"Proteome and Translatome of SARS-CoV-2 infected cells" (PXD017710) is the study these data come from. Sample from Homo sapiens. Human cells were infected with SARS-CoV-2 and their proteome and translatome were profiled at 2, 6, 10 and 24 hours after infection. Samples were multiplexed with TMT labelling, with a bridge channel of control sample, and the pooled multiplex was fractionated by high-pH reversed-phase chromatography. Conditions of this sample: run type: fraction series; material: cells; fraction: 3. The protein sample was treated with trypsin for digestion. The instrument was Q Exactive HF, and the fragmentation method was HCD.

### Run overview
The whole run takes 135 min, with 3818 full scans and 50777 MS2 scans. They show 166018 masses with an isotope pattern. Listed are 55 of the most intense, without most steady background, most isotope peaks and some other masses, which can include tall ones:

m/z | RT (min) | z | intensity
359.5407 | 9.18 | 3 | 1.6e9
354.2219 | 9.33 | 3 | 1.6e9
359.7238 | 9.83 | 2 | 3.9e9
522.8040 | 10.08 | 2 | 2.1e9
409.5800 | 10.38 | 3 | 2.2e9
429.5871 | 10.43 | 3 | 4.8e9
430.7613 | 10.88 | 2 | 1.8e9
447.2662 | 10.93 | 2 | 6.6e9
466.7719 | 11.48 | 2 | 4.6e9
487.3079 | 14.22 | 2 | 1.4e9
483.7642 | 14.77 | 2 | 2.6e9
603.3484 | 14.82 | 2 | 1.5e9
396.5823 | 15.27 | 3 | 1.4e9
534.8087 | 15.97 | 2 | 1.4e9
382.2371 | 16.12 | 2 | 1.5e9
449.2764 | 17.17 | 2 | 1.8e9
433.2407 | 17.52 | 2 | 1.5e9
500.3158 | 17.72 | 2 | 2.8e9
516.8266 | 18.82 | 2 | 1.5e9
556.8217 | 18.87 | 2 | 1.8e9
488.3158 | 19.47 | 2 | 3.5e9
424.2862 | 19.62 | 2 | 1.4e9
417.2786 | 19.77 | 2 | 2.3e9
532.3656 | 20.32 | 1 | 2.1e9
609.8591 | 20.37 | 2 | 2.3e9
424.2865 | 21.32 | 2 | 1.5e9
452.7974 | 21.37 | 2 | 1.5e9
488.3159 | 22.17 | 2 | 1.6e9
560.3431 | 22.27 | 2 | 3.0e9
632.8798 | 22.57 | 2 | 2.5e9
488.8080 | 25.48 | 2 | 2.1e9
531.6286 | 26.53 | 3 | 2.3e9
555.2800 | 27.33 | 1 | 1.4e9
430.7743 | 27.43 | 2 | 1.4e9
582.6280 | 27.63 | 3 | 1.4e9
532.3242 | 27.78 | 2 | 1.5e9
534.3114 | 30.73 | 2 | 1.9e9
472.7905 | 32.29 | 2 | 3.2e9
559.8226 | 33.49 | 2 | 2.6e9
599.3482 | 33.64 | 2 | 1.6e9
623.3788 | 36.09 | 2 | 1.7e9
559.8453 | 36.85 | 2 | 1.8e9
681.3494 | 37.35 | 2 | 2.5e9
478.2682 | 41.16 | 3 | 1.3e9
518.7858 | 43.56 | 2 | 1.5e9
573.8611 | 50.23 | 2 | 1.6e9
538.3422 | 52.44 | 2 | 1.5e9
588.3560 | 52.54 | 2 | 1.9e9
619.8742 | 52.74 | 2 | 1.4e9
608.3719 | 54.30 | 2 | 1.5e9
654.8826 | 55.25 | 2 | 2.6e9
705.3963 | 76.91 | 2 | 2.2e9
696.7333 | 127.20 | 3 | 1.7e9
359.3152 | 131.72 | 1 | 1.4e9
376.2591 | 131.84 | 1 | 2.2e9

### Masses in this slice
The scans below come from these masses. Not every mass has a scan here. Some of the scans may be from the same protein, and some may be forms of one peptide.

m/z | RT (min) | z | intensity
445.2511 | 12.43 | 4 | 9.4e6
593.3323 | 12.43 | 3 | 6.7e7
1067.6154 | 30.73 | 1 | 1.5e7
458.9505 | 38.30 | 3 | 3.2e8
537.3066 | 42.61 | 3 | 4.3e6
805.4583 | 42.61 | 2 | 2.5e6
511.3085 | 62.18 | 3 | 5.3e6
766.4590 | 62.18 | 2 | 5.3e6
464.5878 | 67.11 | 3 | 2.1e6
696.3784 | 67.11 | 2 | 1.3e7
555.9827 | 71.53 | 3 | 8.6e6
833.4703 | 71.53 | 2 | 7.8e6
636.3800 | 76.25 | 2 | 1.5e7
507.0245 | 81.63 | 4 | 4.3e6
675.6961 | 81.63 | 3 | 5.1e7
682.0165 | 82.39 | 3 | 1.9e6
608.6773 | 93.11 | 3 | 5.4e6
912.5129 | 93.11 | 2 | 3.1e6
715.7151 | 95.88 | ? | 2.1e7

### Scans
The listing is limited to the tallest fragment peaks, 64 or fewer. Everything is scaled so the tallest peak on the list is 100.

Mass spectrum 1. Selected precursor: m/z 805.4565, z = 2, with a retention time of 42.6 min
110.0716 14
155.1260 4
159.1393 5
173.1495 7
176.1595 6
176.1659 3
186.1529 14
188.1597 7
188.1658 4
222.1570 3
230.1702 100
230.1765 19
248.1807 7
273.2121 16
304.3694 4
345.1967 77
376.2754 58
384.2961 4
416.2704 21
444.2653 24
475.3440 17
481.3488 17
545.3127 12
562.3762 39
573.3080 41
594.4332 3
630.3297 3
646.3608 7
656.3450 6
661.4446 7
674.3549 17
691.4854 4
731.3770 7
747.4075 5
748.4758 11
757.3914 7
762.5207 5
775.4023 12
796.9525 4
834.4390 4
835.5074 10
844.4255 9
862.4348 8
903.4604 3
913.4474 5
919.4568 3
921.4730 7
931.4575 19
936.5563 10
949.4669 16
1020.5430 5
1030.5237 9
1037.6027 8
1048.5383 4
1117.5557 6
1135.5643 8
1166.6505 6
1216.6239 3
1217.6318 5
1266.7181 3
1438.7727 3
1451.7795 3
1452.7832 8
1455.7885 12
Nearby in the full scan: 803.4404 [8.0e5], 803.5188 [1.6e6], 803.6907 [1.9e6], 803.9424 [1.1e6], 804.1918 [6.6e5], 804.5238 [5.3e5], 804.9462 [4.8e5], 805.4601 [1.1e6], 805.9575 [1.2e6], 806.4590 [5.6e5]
ID: (tmt)-DVETTSSVSVK(tmt)
Certainty: very strong, 99%
Assignments: y1 376.2754, y2 475.3440, y3 562.3762, y4 661.4446, y5 748.4758, y6 835.5074, y7 936.5563, y8 1037.6027, y9 1166.6505, b1 345.1967, b2 444.2653, b3 573.3080, b4 674.3549, b5 775.4023, b6 862.4348, b7 949.4669, b8 1048.5383, b9 1135.5643, b4-H2O 656.3450, b5-H2O 757.3914, b6-H2O 844.4255, b7-H2O 931.4575, b8-H2O 1030.5237, b9-H2O 1117.5557, b10-H2O 1216.6239, a2 416.2704, a3 545.3127, a4 646.3608, a5 747.4075, a6 834.4390, a7 921.4730, a8 1020.5430, intact tag 230.1702

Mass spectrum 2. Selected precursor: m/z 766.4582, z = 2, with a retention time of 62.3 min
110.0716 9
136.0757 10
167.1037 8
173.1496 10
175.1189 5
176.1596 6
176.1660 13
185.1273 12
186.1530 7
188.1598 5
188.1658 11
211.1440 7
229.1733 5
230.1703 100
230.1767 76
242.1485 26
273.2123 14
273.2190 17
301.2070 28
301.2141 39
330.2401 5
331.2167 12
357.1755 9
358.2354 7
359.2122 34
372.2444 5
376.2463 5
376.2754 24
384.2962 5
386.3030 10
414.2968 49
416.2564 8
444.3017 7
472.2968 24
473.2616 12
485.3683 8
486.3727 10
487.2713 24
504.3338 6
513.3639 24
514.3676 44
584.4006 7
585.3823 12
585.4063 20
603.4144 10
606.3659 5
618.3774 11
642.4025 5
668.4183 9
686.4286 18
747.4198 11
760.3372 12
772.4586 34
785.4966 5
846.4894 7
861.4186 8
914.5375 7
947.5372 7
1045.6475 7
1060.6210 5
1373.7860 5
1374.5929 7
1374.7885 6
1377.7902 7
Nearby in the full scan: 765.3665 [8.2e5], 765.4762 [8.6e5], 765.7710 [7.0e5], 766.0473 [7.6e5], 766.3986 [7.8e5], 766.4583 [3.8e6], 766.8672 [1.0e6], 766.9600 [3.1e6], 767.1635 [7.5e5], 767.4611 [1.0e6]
ID: (tmt)-ELLTVENQK(tmt)
Certainty: very strong, 99%
Assignments: y1 376.2754, y2 504.3338, y3 618.3774, y4 747.4198, y5 846.4894, y6 947.5372, y7 1060.6210, b1 359.2122, b2 472.2968, b3 585.3823, b4 686.4286, b5 785.4966, b6 914.5375, b4-H2O 668.4183, a1 331.2167, a2 444.3017, intact tag 230.1703

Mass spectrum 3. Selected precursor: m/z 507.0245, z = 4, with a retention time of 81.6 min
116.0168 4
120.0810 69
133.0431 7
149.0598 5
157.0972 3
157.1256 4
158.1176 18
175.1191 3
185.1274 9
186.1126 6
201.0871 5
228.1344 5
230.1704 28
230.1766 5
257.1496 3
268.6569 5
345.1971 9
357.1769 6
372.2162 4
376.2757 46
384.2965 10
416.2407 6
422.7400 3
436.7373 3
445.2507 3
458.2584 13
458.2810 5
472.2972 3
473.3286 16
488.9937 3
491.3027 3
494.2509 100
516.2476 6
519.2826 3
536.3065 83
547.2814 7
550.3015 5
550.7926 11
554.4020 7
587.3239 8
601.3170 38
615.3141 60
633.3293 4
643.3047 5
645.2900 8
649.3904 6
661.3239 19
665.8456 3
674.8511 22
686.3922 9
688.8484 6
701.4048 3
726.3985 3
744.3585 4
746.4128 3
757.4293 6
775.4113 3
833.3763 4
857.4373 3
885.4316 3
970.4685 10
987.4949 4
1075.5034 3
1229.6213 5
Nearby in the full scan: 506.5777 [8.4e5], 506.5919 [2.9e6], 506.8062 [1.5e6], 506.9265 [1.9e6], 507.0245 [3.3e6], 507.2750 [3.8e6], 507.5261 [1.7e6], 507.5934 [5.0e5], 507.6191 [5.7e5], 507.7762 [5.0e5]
ID: (tmt)-DIEREDIEFIC(cam)K(tmt)
Certainty: very strong, 99%
Assignments: y1 376.2757, y2 536.3065, y2++ 268.6569, y3 649.3904, b1 345.1971, b2 458.2810, b3 587.3239, b4++ 372.2162, b5++ 436.7373, b6 987.4949, b6++ 494.2509, b7++ 550.7926, b8 1229.6213, b8++ 615.3141, b9++ 688.8484, y2-NH3 519.2826, b4-NH3 726.3985, b6-NH3 970.4685, F immonium 120.0810, C(cam) immonium 133.0431, intact tag 230.1704

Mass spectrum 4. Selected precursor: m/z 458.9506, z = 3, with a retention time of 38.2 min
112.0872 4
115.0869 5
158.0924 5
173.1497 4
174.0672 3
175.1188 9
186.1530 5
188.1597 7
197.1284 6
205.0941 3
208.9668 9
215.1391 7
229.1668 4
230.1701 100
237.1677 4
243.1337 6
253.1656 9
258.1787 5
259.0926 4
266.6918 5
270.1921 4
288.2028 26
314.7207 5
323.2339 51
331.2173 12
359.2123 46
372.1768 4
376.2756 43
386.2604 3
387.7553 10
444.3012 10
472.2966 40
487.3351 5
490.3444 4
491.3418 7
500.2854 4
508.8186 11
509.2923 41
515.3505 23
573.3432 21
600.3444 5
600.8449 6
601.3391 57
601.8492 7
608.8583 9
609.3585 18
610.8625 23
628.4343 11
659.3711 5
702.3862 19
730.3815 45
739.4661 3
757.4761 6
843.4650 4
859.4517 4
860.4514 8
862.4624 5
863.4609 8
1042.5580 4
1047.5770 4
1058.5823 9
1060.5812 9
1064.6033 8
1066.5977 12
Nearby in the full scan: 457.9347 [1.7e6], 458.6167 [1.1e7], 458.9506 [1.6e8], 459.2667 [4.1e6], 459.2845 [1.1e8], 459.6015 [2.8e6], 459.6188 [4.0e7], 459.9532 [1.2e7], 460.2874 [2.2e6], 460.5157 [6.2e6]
ID: (tmt)-ELEELRK(tmt)
Certainty: strong, 85%
Other contenders: (tmt)-ELEEIRK(tmt) [very weak, 10%]
The sequence fits with Ile and with Leu.
Assignments for the first candidate: y1 376.2756, y2++ 266.6918, y3++ 323.2339, y4++ 387.7553, y6++ 508.8186, b1 359.2123, b2 472.2966, b3 601.3391, b4 730.3815, b5 843.4650, b6++ 500.2854, y2-NH3 515.3505, y2-NH3++ 258.1787, y3-NH3 628.4343, y3-NH3++ 314.7207, y4-NH3 757.4761, a1 331.2173, a2 444.3012, a3 573.3432, a4 702.3862, internal-LE-CO 215.1391, internal-LE 243.1337, internal-EE 259.0926, internal-LR 270.1921, internal-LEE 372.1768, R-NH3 immonium 112.0872, intact tag 230.1701

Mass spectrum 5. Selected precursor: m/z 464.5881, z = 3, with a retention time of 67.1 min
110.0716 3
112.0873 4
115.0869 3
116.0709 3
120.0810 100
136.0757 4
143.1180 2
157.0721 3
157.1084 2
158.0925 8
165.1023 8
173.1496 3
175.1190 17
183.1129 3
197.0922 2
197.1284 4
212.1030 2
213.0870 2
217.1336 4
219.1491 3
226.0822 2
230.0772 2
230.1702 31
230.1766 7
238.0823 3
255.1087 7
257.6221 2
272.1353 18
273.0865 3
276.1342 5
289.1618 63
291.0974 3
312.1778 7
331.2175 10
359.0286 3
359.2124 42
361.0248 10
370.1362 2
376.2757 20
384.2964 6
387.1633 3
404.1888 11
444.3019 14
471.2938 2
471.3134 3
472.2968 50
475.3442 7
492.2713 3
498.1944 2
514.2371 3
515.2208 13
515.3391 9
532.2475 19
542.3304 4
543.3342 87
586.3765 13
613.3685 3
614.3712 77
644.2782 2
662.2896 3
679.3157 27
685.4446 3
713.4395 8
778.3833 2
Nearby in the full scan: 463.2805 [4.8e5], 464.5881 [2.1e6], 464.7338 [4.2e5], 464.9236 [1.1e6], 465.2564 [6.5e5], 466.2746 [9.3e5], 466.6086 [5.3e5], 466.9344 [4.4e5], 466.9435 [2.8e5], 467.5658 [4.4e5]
ID: (tmt)-EIAAVFQDNR
Certainty: very strong, 99%
Assignments: y1 175.1190, y2 289.1618, y3 404.1888, y4 532.2475, y5 679.3157, y6 778.3833, b1 359.2124, b2 472.2968, b3 543.3342, b4 614.3712, b5 713.4395, y1-H2O 157.1084, y1-NH3 158.0925, y2-NH3 272.1353, y3-NH3 387.1633, y4-H2O 514.2371, y4-NH3 515.2208, y4-H2O++ 257.6221, y5-NH3 662.2896, a1 331.2175, a2 444.3019, a3 515.3391, a4 586.3765, a5 685.4446, internal-DN 230.0772, internal-FQ 276.1342, R-NH3 immonium 112.0873, F immonium 120.0810, intact tag 230.1702

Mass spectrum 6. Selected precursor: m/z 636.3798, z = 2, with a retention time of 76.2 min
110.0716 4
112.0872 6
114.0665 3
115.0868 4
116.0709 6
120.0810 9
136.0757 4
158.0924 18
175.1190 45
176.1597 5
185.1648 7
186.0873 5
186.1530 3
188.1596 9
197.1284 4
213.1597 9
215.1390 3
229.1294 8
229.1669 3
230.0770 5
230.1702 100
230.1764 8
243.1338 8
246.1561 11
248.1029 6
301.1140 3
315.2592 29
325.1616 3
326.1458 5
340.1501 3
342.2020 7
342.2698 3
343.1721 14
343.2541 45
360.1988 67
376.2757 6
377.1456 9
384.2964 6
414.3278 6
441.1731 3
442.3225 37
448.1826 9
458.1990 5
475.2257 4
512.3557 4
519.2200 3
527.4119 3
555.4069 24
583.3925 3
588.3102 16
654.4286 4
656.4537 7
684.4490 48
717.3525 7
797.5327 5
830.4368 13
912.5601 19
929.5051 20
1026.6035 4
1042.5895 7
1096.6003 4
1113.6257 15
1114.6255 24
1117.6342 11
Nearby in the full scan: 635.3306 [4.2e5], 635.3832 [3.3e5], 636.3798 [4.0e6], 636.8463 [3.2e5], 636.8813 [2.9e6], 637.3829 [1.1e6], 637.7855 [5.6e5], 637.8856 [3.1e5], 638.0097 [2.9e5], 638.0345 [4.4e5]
ID: (tmt)-IVLEIDNAR
Certainty: moderate, 65%
Other contenders: (tmt)-VILEIDNAR [very weak, 10%]; none of these [very weak, 25%]
The order of two neighbouring residues is in doubt.
Assignments for the first candidate: y1 175.1190, y2 246.1561, y3 360.1988, y4 475.2257, y5 588.3102, y6 717.3525, y7 830.4368, y8 929.5051, b1 343.2541, b2 442.3225, b3 555.4069, b4 684.4490, b5 797.5327, b6 912.5601, b7 1026.6035, y1-NH3 158.0924, y2-NH3 229.1294, y3-NH3 343.1721, y4-NH3 458.1990, a1 315.2592, a2 414.3278, a3 527.4119, a4 656.4537, internal-VL-CO 185.1648, internal-NA 186.0873, internal-VL 213.1597, internal-LE-CO 215.1390, internal-DN 230.0770, internal-LE 243.1338, internal-DNA 301.1140, internal-VLE 342.2020, R-NH3 immonium 112.0872, intact tag 230.1702

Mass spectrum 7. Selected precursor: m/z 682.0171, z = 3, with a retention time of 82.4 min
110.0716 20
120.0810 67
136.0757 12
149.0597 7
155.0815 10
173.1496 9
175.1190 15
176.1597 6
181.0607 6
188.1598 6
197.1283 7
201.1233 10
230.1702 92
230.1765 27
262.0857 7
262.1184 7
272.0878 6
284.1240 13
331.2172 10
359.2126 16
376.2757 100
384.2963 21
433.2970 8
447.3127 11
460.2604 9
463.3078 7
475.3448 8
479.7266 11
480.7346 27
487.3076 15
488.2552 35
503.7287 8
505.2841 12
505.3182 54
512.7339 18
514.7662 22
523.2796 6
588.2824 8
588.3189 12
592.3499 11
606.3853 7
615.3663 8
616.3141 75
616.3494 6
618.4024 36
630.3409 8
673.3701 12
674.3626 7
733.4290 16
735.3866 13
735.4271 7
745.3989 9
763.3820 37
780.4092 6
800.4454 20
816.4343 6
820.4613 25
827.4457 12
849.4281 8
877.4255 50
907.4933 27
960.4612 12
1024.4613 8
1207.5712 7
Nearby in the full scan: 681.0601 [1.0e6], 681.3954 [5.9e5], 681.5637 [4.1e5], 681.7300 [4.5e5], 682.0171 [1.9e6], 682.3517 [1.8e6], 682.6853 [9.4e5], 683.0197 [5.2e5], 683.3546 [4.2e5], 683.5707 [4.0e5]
ID: (tmt)-EEQFNM(ox)LSSDLEK(tmt)
Certainty: very strong, 99%
Assignments: y1 376.2757, y2 505.3182, y3 618.4024, y4 733.4290, y5 820.4613, y6 907.4933, b1 359.2126, b2 488.2552, b3 616.3141, b4 763.3820, b5 877.4255, b6 1024.4613, y2-H2O 487.3076, b6-CH4SO 960.4612, a1 331.2172, a2 460.2604, a3 588.3189, a4 735.3866, a5 849.4281, internal-LS 201.1233, internal-NM(ox) 262.0857, internal-FN 262.1184, F immonium 120.0810, intact tag 230.1702
Likely also present: (tmt)-TEGVGPGVPGEVEMVK(tmt) (3+), giving y2 475.3448, y3 606.3853, b4 616.3494, b5 673.3701, y4 735.4271, b7 827.4457

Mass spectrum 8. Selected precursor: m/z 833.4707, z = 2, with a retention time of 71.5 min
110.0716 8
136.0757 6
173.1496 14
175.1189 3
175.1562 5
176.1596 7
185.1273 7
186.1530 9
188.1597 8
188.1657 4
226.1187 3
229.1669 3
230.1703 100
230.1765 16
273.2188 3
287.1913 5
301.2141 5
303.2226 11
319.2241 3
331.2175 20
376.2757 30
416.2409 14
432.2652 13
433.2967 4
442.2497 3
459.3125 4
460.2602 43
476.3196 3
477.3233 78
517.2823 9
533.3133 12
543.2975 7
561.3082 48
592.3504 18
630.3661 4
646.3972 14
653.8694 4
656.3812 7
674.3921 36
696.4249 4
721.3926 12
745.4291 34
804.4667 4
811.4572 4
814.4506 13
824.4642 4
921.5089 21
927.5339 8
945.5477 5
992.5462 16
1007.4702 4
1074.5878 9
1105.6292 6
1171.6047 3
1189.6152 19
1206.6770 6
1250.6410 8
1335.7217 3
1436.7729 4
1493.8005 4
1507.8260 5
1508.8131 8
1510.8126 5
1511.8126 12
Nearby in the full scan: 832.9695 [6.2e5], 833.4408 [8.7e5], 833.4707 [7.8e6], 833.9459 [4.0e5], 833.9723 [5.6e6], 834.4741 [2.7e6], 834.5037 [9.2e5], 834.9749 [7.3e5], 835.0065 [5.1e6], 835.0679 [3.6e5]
ID: (tmt)-TETLASLEDTK(tmt)
Certainty: very strong, 99%
Assignments: y1 376.2757, y2 477.3233, y3 592.3504, y4 721.3926, y6 921.5089, y7 992.5462, y8 1105.6292, y9 1206.6770, y10 1335.7217, b1 331.2175, b2 460.2602, b3 561.3082, b4 674.3921, b5 745.4291, b7 945.5477, b8 1074.5878, b9 1189.6152, y2-H2O 459.3125, b2-H2O 442.2497, b3-H2O 543.2975, b4-H2O 656.3812, b6-H2O 814.4506, b7-H2O 927.5339, b9-H2O 1171.6047, a1 303.2226, a2 432.2652, a3 533.3133, a4 646.3972, prec-H2O++ 824.4642, internal-LA 185.1273, intact tag 230.1703

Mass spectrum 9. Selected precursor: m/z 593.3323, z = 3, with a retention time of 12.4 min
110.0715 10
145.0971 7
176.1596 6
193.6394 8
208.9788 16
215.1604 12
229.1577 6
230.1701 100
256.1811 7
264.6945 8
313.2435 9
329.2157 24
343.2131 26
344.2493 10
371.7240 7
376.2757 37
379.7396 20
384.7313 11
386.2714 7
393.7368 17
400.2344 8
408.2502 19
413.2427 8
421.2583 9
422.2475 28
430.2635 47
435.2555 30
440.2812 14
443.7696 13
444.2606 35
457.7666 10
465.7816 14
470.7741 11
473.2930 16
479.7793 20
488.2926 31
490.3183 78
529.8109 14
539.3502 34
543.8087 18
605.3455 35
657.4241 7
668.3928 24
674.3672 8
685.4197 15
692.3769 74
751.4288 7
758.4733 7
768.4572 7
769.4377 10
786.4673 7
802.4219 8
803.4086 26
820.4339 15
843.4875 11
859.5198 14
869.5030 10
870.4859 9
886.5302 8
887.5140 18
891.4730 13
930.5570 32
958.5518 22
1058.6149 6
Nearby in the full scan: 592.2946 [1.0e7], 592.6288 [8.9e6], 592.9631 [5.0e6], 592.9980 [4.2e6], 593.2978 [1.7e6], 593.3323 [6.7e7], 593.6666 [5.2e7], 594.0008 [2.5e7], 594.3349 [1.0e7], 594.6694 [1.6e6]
ID: (tmt)-RAVETTAQSDNK(tmt)
Certainty: very strong, 99%
Assignments: y1 376.2757, y2 490.3183, y3 605.3455, y4 692.3769, y5 820.4339, y6 891.4730, b1 386.2714, b1++ 193.6394, b2++ 229.1577, b4 685.4197, b4++ 343.2131, b5 786.4673, b5++ 393.7368, b6 887.5140, b6++ 444.2606, b7 958.5518, b7++ 479.7793, b8++ 543.8087, y2-NH3 473.2930, y4-H2O 674.3672, y5-H2O 802.4219, y5-NH3 803.4086, b2-NH3 440.2812, b3-NH3 539.3502, b4-NH3 668.3928, b5-H2O 768.4572, b5-NH3 769.4377, b5-H2O++ 384.7313, b6-H2O 869.5030, b6-NH3 870.4859, b6-H2O++ 435.2555, b7-H2O++ 470.7741, a4 657.4241, a5 758.4733, a6 859.5198, a7 930.5570, intact tag 230.1701

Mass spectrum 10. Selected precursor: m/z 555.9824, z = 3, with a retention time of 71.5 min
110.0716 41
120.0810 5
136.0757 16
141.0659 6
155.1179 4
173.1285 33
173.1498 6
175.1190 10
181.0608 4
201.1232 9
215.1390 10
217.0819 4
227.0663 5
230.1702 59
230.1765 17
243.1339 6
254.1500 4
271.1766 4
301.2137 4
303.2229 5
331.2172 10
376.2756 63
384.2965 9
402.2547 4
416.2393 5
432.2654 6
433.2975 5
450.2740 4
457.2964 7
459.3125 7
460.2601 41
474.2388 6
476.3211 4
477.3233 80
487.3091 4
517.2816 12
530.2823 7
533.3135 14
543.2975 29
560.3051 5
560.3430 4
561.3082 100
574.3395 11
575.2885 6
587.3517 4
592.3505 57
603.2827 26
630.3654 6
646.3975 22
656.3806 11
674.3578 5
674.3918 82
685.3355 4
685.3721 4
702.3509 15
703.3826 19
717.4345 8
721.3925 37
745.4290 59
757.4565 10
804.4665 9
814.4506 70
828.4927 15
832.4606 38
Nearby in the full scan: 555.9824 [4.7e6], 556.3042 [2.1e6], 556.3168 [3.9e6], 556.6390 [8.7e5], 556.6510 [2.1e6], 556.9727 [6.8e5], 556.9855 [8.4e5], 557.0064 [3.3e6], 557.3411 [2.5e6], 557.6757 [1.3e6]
The same neutral mass as scan 8, in a different charge state and at about the same time. Recurring here: scan 8's b2, b3, b4, b5, y1, y2, y3 and y4.
ID: (tmt)-TETLASLEDTK(tmt)
Certainty: very strong, 99%
Assignments: y1 376.2756, y2 477.3233, y3 592.3505, y4 721.3925, b1 331.2172, b2 460.2601, b3 561.3082, b4 674.3918, b5 745.4290, b6 832.4606, y2-H2O 459.3125, y3-H2O 574.3395, y4-H2O 703.3826, b3-H2O 543.2975, b4-H2O 656.3806, b6-H2O 814.4506, a1 303.2229, a2 432.2654, a3 533.3135, a4 646.3975, a5 717.4345, a6 804.4665, internal-SL-CO 173.1285, internal-SL 201.1232, internal-TL 215.1390, internal-DT 217.0819, internal-LE 243.1339, intact tag 230.1702

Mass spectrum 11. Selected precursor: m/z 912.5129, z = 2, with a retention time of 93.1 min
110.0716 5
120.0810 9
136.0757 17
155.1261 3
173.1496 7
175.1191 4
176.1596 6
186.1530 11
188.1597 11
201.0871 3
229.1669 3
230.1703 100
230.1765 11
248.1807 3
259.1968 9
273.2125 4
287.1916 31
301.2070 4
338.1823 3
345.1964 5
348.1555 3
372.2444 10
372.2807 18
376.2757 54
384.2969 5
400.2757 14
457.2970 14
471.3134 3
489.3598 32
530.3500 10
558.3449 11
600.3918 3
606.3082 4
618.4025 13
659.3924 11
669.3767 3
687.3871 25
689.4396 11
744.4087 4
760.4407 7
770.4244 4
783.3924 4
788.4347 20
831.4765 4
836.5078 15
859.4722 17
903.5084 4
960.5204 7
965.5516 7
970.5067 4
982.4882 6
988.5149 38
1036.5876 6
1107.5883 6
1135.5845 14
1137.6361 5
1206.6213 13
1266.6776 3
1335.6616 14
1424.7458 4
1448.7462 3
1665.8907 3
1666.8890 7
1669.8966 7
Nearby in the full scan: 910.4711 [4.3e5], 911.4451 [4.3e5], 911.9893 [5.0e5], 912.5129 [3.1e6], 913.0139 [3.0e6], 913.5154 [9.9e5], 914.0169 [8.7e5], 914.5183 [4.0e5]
ID: (tmt)-GLGTETAEFAELK(tmt)
Certainty: very strong, 99%
Assignments: y1 376.2757, y2 489.3598, y3 618.4025, y4 689.4396, y5 836.5078, y6 965.5516, y7 1036.5876, y8 1137.6361, y9 1266.6776, y11 1424.7458, b1 287.1916, b2 400.2757, b3 457.2970, b4 558.3449, b5 687.3871, b6 788.4347, b7 859.4722, b8 988.5149, b9 1135.5845, b10 1206.6213, b11 1335.6616, b12 1448.7462, y3-H2O 600.3918, b5-H2O 669.3767, b6-H2O 770.4244, b8-H2O 970.5067, a1 259.1968, a2 372.2807, a4 530.3500, a5 659.3924, a6 760.4407, a7 831.4765, a8 960.5204, a9 1107.5883, prec-H2O++ 903.5084, internal-AE 201.0871, internal-AEF 348.1555, F immonium 120.0810, intact tag 230.1703

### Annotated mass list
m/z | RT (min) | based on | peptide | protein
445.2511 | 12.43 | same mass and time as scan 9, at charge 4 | (tmt)-RAVETTAQSDNK(tmt) | ATP6V1A
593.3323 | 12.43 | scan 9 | (tmt)-RAVETTAQSDNK(tmt) | ATP6V1A
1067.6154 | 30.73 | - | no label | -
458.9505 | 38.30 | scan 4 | (tmt)-ELEELRK(tmt) | CLIP1 (or a close relative)
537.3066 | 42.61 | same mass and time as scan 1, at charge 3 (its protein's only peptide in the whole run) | (tmt)-DVETTSSVSVK(tmt) | UIMC1 (rests on one peptide)
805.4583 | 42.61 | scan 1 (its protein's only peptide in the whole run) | (tmt)-DVETTSSVSVK(tmt) | UIMC1 (rests on one peptide)
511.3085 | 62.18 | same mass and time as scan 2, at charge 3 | (tmt)-ELLTVENQK(tmt) | CLIP1
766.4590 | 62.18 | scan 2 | (tmt)-ELLTVENQK(tmt) | CLIP1
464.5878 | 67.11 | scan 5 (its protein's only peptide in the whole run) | (tmt)-EIAAVFQDNR | MRPL10 (rests on one peptide)
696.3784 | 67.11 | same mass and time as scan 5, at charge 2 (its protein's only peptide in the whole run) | (tmt)-EIAAVFQDNR | MRPL10 (rests on one peptide)
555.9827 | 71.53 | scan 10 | (tmt)-TETLASLEDTK(tmt) | CLIP1
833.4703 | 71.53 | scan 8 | (tmt)-TETLASLEDTK(tmt) | CLIP1
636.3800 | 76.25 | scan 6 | (tmt)-IVLEIDNAR (uncertain) | -
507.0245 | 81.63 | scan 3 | (tmt)-DIEREDIEFIC(cam)K(tmt) | CCT4
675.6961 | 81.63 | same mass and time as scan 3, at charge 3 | (tmt)-DIEREDIEFIC(cam)K(tmt) | CCT4
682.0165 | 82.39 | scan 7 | (tmt)-EEQFNM(ox)LSSDLEK(tmt) | CLIP1
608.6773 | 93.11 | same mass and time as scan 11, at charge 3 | (tmt)-GLGTETAEFAELK(tmt) | CLIP1
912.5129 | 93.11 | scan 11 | (tmt)-GLGTETAEFAELK(tmt) | CLIP1
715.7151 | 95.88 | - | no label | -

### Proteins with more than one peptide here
- Scans 2, 4, 7, 8, 10 and 11: 5 peptides of CAP-Gly domain-containing linker protein 1 (CLIP1, P30622). These scans cover residues 648-660, 885-897, 1071-1077, 1103-1113 and 1142-1150 of its 1438 residues. 1 of the peptides could also come from a close relative.